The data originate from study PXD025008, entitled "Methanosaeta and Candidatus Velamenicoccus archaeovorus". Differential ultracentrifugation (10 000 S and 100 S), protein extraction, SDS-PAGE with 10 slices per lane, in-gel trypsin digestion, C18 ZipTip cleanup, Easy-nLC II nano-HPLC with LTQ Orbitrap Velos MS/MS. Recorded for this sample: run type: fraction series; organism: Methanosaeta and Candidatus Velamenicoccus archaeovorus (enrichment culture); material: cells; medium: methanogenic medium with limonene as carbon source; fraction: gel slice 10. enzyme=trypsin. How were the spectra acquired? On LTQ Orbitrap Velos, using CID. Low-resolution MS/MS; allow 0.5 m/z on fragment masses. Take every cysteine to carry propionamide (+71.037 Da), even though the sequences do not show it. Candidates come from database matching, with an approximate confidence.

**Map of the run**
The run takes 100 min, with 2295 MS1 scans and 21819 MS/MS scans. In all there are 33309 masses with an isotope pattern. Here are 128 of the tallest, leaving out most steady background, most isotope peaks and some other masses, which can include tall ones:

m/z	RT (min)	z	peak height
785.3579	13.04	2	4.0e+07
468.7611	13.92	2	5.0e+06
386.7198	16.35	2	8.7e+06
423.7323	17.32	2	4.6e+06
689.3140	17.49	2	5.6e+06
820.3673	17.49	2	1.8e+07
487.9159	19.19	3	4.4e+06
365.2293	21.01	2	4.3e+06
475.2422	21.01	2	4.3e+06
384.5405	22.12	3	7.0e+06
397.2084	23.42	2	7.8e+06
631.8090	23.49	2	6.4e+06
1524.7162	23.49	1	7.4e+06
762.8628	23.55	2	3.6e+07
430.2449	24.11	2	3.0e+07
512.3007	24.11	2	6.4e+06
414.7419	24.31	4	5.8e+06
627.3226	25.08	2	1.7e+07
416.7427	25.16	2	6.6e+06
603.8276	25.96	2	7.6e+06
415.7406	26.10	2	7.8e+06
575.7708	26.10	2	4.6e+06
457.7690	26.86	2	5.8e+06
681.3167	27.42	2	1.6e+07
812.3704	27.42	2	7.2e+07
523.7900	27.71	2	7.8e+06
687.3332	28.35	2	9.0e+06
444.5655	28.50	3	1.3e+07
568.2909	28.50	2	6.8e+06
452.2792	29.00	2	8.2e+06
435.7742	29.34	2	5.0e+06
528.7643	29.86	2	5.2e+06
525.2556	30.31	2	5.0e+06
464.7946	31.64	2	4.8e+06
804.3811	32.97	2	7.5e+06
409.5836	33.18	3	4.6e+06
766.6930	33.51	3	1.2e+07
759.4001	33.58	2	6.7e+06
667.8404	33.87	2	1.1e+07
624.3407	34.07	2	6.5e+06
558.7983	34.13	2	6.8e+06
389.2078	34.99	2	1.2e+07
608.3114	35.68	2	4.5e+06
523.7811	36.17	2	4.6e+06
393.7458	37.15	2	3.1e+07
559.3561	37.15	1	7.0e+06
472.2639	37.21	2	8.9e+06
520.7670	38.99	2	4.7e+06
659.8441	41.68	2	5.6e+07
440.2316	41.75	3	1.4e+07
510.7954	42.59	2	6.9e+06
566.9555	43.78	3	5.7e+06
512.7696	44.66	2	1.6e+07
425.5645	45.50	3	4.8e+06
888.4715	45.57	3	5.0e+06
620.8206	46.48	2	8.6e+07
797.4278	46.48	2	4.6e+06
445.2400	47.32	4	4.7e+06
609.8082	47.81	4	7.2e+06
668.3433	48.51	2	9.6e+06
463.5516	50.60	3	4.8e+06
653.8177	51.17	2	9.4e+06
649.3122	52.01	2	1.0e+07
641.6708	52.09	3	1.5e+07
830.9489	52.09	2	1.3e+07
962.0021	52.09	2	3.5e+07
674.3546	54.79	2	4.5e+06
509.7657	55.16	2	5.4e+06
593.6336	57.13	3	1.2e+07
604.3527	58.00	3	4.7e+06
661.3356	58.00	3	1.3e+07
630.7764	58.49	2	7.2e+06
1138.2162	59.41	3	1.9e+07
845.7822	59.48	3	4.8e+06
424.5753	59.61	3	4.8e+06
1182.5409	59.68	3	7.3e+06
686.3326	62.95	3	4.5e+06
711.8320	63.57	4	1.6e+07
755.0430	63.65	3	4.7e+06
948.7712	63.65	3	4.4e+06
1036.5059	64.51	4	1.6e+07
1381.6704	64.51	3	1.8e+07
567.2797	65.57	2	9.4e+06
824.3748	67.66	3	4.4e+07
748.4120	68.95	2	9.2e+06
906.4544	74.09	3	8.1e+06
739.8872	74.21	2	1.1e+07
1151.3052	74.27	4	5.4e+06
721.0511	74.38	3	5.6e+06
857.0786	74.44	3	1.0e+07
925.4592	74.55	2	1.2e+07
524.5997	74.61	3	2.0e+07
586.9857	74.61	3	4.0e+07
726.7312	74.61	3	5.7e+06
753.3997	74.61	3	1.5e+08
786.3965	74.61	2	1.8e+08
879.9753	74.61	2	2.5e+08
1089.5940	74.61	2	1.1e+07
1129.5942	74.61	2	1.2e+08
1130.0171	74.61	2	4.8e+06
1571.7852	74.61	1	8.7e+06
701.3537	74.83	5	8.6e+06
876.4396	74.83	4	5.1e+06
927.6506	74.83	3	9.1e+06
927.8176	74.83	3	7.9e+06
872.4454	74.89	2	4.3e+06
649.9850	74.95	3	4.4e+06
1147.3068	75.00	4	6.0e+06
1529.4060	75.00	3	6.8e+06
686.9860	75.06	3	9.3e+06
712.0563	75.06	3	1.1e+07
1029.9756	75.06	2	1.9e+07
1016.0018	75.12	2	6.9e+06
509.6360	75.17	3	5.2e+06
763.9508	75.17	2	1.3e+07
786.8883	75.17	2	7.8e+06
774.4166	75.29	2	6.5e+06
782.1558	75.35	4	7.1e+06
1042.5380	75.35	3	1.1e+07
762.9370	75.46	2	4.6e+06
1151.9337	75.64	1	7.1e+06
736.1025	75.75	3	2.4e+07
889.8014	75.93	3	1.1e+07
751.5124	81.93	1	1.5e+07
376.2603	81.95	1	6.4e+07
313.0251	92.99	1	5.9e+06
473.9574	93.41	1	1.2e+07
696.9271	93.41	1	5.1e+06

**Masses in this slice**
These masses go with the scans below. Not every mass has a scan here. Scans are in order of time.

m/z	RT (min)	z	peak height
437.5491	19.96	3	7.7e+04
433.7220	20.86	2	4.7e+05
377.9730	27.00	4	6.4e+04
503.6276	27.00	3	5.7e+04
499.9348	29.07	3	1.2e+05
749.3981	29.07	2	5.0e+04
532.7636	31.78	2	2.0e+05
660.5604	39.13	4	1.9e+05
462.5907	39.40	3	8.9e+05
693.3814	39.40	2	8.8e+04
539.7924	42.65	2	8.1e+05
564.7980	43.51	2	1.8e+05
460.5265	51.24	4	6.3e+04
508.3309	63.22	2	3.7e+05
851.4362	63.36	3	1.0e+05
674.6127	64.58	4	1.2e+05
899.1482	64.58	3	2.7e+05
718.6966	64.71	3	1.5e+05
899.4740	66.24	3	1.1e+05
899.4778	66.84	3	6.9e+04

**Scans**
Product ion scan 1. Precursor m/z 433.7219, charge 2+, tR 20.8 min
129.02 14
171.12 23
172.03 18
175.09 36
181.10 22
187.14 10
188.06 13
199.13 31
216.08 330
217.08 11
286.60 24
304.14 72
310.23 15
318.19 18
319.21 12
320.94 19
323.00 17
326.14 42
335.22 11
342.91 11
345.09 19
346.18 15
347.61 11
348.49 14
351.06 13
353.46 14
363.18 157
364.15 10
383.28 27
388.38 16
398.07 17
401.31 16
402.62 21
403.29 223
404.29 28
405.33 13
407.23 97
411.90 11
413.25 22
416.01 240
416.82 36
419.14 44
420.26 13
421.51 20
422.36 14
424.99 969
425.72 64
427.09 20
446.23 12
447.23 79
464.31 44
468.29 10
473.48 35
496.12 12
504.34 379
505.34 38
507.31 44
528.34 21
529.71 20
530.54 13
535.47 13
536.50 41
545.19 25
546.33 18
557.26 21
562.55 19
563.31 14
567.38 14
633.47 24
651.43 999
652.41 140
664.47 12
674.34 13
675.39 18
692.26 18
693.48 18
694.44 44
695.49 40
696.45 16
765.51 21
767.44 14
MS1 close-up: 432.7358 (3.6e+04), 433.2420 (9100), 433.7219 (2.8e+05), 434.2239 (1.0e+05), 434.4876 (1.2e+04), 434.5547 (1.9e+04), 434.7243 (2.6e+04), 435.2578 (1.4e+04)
Match: TNFTVER
Chance of being right: 99%
Fragment matches:
651.43  y5+
424.99  parent-H2O++
504.34  y4+
216.08  b2+
403.29  y3+
363.18  b3+
652.41  y5+ M+1
447.23  b4-NH3+
304.14  y2+
464.31  b4+
505.34  y4+ M+1
175.09  y1+
199.13  b2-NH3+
404.29  y3+ M+1
383.28  y6++
545.19  b5-H2O+
633.47  y5-H2O+
765.51  y6+
364.15  b3+ M+1

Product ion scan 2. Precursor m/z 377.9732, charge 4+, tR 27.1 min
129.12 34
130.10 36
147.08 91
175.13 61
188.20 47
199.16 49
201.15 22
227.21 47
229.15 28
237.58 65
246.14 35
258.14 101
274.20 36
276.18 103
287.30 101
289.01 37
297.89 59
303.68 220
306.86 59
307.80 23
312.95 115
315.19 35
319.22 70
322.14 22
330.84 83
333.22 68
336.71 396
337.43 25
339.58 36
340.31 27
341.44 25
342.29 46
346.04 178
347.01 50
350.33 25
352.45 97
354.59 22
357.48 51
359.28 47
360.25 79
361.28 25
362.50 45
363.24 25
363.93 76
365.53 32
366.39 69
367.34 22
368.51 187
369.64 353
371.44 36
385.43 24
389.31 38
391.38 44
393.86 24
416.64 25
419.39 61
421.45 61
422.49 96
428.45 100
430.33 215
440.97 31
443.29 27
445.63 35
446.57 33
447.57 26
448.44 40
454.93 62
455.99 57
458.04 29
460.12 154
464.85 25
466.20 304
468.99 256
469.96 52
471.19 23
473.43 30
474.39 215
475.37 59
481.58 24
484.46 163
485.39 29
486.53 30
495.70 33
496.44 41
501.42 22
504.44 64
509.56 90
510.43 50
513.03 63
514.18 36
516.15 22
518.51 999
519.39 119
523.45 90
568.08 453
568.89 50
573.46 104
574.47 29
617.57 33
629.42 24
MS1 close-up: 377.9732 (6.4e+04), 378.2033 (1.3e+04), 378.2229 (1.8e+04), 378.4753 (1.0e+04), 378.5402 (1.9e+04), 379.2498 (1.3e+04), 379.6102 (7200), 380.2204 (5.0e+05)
Match: LLEDKHTVVVVEK
Chance of being right: 99%
Fragment matches:
518.51  b9++
568.08  b10++
336.71  y6++
466.20  y12+++
468.99  b8++
474.39  y4+
346.04  b9+++
573.46  y5+
276.18  y2+
287.30  y5++
258.14  y2-H2O+
428.45  y11+++
147.08  y1+
509.56  b9-H2O++
475.37  y4+ M+1
227.21  b2+
574.47  y5+ M+1

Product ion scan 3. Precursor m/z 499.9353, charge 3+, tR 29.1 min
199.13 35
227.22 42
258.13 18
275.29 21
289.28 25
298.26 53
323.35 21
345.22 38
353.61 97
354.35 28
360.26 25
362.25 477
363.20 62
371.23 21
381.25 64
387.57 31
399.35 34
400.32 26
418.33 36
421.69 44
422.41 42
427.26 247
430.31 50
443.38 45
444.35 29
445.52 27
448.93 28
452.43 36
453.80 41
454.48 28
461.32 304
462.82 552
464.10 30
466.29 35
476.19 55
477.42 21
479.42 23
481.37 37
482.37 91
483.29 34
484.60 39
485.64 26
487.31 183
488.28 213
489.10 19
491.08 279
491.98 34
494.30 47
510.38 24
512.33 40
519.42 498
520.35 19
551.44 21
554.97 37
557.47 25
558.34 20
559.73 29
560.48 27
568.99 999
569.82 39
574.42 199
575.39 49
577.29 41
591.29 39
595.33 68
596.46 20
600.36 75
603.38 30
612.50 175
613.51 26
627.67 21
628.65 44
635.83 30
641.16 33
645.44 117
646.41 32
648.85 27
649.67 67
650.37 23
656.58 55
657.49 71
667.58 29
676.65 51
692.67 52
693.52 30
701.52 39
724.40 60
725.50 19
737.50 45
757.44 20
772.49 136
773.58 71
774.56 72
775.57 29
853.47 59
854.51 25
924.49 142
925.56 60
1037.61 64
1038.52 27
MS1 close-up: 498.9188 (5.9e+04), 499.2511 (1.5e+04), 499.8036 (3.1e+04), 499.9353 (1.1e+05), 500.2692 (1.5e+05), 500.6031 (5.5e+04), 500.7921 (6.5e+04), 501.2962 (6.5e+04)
Match: HATAITEEALVSQK
Chance of being right: 99%
Fragment matches:
568.99  b11++
462.82  b9++
519.42  b10++
362.25  y3+
461.32  y4+
427.26  b8++
574.42  y5+
612.50  b12++
924.49  b9+
645.44  y6+
353.61  b7-H2O++
774.56  y7+
595.33  b6+
381.25  b4+
1037.61  b10+
925.56  b9+ M+1
724.40  b7+
853.47  b8+
575.39  y5+ M+1
646.41  y6+ M+1
775.57  y7+ M+1
1038.52  b10+ M+1
854.51  b8+ M+1
275.29  y2+
596.46  b6+ M+1
725.50  b7+ M+1

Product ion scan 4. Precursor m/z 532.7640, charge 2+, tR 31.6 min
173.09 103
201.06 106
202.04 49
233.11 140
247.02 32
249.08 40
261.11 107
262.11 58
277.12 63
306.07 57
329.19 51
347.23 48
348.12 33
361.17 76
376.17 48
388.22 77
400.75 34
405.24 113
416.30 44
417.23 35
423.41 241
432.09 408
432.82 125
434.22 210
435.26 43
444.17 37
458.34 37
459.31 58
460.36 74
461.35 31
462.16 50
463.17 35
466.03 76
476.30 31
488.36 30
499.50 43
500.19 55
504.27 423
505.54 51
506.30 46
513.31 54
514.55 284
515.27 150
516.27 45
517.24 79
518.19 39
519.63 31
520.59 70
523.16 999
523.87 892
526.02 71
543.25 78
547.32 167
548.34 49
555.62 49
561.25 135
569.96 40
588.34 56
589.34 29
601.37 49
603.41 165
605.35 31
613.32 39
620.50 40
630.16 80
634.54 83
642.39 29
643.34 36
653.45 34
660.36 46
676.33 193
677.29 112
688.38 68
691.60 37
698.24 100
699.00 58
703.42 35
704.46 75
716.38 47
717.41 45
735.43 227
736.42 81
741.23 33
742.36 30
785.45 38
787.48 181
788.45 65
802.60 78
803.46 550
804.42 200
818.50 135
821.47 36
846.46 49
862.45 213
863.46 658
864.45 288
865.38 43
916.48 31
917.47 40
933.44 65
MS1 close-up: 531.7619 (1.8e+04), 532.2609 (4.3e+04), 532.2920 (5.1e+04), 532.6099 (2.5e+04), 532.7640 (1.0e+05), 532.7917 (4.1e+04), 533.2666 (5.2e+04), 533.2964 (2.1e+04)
Match: MDNTVVVMR
Chance of being right: 99%
Fragment matches:
523.87  parent-H2O++
504.27  y4+
862.45  a8+
434.22  a4+
603.41  y5+
561.25  b5+
818.50  y7+
405.24  y3+
543.25  b5-H2O+
388.22  y3-NH3+
361.17  b3+
704.46  y6+
933.44  y8+
462.16  b4+
660.36  b6+
444.17  b4-H2O+
643.34  b6-NH3+
247.02  b2+
916.48  y8-NH3+
642.39  b6-H2O+

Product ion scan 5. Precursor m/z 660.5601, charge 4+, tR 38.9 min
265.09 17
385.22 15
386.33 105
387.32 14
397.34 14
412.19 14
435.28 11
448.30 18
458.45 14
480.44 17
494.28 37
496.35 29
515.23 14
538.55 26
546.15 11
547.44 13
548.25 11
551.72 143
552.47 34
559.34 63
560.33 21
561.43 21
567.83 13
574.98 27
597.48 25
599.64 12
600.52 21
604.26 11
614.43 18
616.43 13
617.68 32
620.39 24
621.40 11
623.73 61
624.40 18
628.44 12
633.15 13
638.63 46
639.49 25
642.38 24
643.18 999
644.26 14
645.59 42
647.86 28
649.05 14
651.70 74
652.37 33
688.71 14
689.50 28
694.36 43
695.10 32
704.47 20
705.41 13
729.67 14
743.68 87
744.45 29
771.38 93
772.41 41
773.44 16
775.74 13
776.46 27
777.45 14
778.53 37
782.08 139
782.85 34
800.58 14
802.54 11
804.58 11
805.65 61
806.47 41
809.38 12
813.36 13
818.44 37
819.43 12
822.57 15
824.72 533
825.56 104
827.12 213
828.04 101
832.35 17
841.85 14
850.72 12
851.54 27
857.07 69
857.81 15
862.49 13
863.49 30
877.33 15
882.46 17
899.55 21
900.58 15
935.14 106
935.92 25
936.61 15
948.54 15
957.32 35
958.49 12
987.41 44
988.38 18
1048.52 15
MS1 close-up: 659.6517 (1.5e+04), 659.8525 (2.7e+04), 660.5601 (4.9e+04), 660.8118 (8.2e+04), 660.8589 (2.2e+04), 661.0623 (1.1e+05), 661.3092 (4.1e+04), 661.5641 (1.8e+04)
Match: APGADYSSTHPPLKEMGEPDCPIR
Chance of being right: 99%
Fragment matches:
824.72  y22+++
827.12  y14++
551.72  y14+++
782.08  y20+++
935.14  b18++
386.33  y6++
771.38  y6+
743.68  y19+++
559.34  y4+
987.41  b10+
772.41  y6+ M+1
778.53  y13++
957.32  y8+
647.86  b13++
776.46  b15++
560.33  y4+ M+1
988.38  b10+ M+1
958.49  y8+ M+1

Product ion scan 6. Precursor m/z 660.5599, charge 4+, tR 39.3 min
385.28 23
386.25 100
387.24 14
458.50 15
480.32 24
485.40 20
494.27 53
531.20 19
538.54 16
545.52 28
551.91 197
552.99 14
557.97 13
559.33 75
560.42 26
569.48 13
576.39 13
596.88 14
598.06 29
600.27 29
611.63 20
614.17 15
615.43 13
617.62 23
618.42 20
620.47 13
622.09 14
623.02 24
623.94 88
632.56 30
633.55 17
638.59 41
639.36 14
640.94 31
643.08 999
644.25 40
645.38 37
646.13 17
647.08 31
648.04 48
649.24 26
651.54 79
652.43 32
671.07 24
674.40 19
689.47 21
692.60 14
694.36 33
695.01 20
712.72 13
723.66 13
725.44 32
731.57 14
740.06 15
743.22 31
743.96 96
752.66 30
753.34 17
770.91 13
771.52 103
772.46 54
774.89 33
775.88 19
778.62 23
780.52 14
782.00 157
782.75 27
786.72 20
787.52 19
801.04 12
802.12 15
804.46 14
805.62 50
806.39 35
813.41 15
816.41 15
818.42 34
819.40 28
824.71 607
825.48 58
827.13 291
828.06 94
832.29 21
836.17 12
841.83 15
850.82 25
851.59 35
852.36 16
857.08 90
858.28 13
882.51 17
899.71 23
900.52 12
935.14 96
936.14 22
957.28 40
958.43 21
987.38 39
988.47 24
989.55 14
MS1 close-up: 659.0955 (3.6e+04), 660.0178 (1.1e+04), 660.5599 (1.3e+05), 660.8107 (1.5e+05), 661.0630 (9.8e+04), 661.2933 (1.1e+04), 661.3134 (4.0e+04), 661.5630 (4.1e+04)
The same precursor as scan 5 and at about the same time. Recurring here: that scan's b18++, y4+, y6+, y6++, y14++, y14+++, y20+++ and y22+++.
Match: APGADYSSTHPPLKEMGEPDCPIR
Chance of being right: 99%
Fragment matches:
824.71  y22+++
827.13  y14++
551.91  y14+++
782.00  y20+++
771.52  y6+
386.25  y6++
935.14  b18++
857.08  y23+++
623.94  b18+++
559.33  y4+
772.46  y6+ M+1
987.38  b10+
560.42  y4+ M+1
988.47  b10+ M+1
385.28  y3+

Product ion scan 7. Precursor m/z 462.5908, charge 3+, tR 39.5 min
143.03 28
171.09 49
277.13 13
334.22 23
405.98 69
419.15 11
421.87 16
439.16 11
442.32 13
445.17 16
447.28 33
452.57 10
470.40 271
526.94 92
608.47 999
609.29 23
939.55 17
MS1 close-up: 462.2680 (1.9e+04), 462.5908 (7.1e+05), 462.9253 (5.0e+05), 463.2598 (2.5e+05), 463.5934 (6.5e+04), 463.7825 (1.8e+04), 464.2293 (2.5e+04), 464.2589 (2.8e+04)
Match: AVYIPPGVFHGTK
Chance of being right: 90%
Fragment matches:
608.47  y11++
470.40  y9++
526.94  y10++
405.98  y11+++
171.09  b2+
447.28  b4+
143.03  a2+
334.22  b3+
939.55  y9+
442.32  y4+

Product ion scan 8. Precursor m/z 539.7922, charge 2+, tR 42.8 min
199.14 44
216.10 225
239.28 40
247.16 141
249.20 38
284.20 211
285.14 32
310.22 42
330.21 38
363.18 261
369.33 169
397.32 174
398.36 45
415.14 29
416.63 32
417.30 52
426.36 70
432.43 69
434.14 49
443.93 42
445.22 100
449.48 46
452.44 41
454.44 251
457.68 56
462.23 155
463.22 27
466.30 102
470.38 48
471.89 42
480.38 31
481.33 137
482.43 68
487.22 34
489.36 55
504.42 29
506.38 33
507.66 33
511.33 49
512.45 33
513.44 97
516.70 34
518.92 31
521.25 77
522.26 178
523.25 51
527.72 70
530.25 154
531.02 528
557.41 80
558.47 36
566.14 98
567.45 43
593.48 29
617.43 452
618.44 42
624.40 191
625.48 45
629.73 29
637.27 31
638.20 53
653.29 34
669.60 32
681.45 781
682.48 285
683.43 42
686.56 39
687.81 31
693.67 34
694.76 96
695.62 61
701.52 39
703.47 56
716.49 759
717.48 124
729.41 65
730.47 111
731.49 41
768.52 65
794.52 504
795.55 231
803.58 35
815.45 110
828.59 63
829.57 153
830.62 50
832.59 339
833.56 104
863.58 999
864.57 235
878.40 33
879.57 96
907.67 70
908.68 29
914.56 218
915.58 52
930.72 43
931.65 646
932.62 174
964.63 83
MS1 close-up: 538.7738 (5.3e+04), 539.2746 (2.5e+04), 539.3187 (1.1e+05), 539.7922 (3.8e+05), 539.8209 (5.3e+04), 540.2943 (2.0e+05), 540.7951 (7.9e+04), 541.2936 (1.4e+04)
Match: TNFVKLEVE
Chance of being right: 95%
Fragment matches:
863.58  y7+
716.49  y6+
931.65  b8+
531.02  parent-H2O++
617.43  y5+
832.59  b7+
363.18  b3+
864.57  y7+ M+1
216.10  b2+
914.56  b8-NH3+
932.62  b8+ M+1
462.23  b4+
247.16  y2+
717.48  y6+ M+1
815.45  b7-NH3+
833.56  b7+ M+1
445.22  b4-NH3+
703.47  b6+
915.58  b8-NH3+ M+1
199.14  b2-NH3+
618.44  y5+ M+1
463.22  b4+ M+1

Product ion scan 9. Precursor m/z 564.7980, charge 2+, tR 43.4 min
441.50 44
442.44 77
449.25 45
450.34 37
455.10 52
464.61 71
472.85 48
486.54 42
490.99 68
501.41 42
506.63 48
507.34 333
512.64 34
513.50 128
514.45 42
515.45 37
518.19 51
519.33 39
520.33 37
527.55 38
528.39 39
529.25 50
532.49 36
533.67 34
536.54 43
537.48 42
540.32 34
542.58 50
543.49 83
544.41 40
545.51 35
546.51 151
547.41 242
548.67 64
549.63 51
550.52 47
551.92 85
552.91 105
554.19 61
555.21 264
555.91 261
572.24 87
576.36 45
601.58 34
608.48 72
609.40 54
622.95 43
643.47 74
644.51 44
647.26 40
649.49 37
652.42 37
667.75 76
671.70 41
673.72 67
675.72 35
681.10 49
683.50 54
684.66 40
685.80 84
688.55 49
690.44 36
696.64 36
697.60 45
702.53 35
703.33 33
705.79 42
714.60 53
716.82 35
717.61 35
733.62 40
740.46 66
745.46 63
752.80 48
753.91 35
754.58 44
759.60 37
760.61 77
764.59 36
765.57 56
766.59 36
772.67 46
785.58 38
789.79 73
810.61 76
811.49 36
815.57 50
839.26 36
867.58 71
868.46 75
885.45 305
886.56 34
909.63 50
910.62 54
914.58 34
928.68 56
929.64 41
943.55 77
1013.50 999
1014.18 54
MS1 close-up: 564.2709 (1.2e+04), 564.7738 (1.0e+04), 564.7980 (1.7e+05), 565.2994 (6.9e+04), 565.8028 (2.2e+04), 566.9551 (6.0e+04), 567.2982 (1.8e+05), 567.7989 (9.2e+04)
Match: NASDAIAELKP
Chance of being right: 98%
Fragment matches:
1013.50  b10+
507.34  b10++
885.45  b9+
555.21  b6-NH3+
555.91  parent-H2O++
572.24  b6+
943.55  y9+
868.46  b9-NH3+
652.42  y6-H2O+
886.56  b9+ M+1

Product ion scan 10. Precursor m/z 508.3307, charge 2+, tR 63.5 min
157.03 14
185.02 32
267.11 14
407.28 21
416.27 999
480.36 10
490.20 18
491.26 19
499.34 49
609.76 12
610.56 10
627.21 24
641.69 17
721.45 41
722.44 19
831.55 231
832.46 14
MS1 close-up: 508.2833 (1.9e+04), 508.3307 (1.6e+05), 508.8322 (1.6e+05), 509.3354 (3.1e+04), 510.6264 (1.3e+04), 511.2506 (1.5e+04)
Match: AIPTLIIFK
Chance of being right: 90%
Fragment matches:
416.27  y7++
831.55  y7+
499.34  parent-H2O++
185.02  b2+
407.28  y3+
832.46  y7+ M+1

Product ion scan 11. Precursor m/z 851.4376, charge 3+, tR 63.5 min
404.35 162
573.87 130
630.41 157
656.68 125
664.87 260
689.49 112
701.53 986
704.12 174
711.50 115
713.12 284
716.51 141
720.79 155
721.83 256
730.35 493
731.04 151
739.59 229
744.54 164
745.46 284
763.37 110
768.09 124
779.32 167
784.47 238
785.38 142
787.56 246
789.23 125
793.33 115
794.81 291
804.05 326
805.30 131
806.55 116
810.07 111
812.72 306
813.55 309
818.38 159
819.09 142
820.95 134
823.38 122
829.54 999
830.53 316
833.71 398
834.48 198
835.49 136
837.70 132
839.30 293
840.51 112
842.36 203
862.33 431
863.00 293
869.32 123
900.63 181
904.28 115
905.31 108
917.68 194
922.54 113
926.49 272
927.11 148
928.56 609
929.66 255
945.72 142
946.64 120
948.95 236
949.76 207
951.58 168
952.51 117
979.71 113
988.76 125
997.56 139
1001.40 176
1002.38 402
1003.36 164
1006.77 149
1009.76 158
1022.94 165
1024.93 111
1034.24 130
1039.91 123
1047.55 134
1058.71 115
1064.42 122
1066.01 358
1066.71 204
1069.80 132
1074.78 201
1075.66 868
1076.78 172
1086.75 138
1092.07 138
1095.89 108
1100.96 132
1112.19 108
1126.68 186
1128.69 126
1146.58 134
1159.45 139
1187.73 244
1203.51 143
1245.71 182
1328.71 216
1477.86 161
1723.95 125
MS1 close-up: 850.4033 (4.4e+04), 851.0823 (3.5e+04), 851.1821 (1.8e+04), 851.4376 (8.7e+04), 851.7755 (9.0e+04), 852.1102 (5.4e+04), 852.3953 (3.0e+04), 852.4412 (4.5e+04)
Match: VTPQVDANTGYVTMFVQPTVSVAK
Chance of being right: 90%
Fragment matches:
829.54  y8+
701.53  y7+
1075.66  y10+
928.56  y9+
730.35  b14-H2O++
862.33  b16++
1066.01  b20-H2O++
804.05  b15-H2O++
830.53  y8+ M+1
812.72  b15++
926.49  b9+
664.87  b13-H2O++
929.66  y9+ M+1
739.59  b14++
1328.71  b13-H2O+
1245.71  b12+
704.12  y13++
1076.78  y10+ M+1
404.35  y4+
1146.58  b11+
1723.95  b16+
1064.42  y20++
711.50  b7+

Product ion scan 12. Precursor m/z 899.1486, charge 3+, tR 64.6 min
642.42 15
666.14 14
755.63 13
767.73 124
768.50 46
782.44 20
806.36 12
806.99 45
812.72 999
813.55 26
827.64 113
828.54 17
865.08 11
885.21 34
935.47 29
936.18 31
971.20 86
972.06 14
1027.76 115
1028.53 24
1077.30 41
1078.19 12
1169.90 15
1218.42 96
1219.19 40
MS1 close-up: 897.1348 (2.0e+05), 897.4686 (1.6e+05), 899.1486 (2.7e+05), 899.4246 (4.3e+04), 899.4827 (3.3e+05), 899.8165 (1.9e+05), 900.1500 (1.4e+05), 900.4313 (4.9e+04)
Match: LFPGQVIATDPGIENGEDVLIVDRK
Chance of being right: 90%
Fragment matches:
812.72  y23+++
767.73  b15-H2O++
1027.76  y19++
827.64  y15++
1218.42  y23++
971.20  y18++
1077.30  y20++
885.21  y16++
935.47  y17++

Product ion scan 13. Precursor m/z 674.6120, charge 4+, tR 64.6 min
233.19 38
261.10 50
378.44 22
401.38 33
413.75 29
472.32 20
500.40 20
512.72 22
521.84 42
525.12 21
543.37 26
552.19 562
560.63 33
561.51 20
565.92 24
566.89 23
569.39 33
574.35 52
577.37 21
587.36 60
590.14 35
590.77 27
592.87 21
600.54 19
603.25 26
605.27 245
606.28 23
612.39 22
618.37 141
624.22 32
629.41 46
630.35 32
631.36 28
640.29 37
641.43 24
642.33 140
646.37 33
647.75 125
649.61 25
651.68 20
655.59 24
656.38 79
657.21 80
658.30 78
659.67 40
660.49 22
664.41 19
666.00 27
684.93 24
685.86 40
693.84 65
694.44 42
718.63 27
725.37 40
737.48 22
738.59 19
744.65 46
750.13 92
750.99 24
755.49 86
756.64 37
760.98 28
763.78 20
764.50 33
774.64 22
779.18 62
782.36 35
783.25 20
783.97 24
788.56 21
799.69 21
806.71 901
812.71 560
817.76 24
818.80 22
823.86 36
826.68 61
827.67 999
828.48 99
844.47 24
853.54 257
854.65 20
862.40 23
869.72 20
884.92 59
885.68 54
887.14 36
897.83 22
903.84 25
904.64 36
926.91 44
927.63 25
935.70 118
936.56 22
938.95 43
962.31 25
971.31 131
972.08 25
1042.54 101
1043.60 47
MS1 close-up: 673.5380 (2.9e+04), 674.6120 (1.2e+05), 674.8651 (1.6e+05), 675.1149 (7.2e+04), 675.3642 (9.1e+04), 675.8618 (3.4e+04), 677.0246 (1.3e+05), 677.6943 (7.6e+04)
The same neutral mass as scan 12, at another charge and at about the same time. The peaks in common include scan 12's y15++, y17++, y18++ and y23+++.
Match: LFPGQVIATDPGIENGEDVLIVDRK
Chance of being right: 99%
Fragment matches:
827.67  y15++
806.71  y23-H2O+++
552.19  y15+++
812.71  y23+++
618.37  y17-H2O+++ or y17-NH3+++
642.33  b6+
971.31  y18++
647.75  y18+++
935.70  y17++
1042.54  b10+
750.13  y13++
755.49  b7+
261.10  b2+
1043.60  b10+ M+1
233.19  a2+
756.64  b7+ M+1
543.37  b5+

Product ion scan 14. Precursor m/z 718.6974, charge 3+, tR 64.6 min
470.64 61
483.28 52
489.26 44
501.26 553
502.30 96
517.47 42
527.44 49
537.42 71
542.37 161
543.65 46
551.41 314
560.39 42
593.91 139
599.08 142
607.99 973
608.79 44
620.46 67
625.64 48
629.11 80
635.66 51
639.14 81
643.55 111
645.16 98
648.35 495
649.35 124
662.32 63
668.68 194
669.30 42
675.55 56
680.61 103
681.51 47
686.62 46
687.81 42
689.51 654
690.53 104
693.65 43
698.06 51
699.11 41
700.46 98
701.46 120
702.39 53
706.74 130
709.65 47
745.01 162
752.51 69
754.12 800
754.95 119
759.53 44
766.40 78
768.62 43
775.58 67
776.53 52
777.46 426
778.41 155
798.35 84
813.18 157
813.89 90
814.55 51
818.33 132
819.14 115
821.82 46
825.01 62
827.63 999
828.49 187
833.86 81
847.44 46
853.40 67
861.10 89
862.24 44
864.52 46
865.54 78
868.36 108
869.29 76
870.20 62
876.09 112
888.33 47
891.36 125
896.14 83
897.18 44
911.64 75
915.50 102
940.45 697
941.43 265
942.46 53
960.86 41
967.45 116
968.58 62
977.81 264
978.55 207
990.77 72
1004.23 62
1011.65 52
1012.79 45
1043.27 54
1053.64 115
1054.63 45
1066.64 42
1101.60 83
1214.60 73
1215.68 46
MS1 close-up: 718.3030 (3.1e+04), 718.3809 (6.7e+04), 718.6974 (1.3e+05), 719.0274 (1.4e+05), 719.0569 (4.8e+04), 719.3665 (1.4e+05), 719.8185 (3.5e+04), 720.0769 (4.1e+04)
Match: QFRPAVDTWLYEFPAGTR
Chance of being right: 99%
Fragment matches:
827.63  b13++
607.99  b10++
754.12  b12++
940.45  y8+
689.51  b11++
501.26  y5+
648.35  y6+
777.46  y7+
551.41  b9++
941.43  y8+ M+1
745.01  b12-H2O++
542.37  b9-H2O++
778.41  y7+ M+1
649.35  y6+ M+1
1053.64  y9+
876.09  b14++
915.50  b8+
502.30  y5+ M+1
813.89  y14++
1101.60  b9+
1214.60  b10+
483.28  y5-H2O+
814.55  b7+
1215.68  b10+ M+1
1054.63  y9+ M+1

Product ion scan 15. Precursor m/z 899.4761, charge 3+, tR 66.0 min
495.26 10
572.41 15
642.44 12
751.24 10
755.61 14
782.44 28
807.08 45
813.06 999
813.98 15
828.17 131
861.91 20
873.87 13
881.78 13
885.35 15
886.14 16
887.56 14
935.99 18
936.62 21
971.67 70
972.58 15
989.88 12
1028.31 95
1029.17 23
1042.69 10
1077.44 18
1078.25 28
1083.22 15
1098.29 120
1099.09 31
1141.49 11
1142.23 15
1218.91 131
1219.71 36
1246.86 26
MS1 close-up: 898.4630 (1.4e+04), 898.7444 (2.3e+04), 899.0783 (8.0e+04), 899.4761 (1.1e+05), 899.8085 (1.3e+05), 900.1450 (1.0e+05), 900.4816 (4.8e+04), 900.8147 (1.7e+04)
Compared with scan 12, this peptide measures about 0.98 Da heavier. Recurring here: that scan's y18++, y23++ and y23+++.
Match: LFPGQVIATDPGIEN[+0.9840]GEDVLIVDRK
Chance of being right: 80%
Fragment matches:
813.06  y23+++
828.17  y15++
1218.91  y23++
1028.31  y19++
971.67  y18++

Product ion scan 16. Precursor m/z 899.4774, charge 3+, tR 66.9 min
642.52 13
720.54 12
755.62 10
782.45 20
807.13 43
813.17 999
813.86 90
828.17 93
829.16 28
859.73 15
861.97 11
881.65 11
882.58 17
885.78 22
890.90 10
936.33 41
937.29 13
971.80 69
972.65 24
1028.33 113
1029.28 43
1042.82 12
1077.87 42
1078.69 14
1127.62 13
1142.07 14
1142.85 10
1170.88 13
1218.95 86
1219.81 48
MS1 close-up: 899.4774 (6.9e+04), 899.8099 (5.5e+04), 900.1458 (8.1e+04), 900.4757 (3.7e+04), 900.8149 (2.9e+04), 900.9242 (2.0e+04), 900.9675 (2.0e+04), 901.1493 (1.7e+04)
Compared with scan 13, the neutral mass is about 0.99 Da heavier. The peaks in common include scan 13's y15++, y18++ and y23+++.
Match: LFPGQVIATDPGIEN[+0.9840]GEDVLIVDRK
Chance of being right: 65%
Fragment matches:
813.17  y23+++
1028.33  y19++
828.17  y15++
1218.95  y23++
971.80  y18++
1077.87  y20++
936.33  y17++
885.78  y16++

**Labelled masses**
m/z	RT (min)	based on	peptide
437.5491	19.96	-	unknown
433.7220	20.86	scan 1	TNFTVER
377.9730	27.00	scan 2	LLEDKHTVVVVEK
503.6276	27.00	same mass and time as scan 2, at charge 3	LLEDKHTVVVVEK
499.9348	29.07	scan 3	HATAITEEALVSQK
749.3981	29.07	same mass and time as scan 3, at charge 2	HATAITEEALVSQK
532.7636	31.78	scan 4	MDNTVVVMR
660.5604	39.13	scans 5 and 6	APGADYSSTHPPLKEMGEPDCPIR
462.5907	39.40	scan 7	AVYIPPGVFHGTK
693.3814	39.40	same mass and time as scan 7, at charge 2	AVYIPPGVFHGTK
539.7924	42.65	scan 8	TNFVKLEVE
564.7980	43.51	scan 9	NASDAIAELKP
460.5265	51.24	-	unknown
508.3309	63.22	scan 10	AIPTLIIFK
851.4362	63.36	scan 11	VTPQVDANTGYVTMFVQPTVSVAK
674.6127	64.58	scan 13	LFPGQVIATDPGIENGEDVLIVDRK
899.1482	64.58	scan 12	LFPGQVIATDPGIENGEDVLIVDRK
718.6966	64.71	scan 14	QFRPAVDTWLYEFPAGTR
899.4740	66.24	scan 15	LFPGQVIATDPGIEN[+0.9840]GEDVLIVDRK (uncertain)
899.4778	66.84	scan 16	LFPGQVIATDPGIEN[+0.9840]GEDVLIVDRK (uncertain)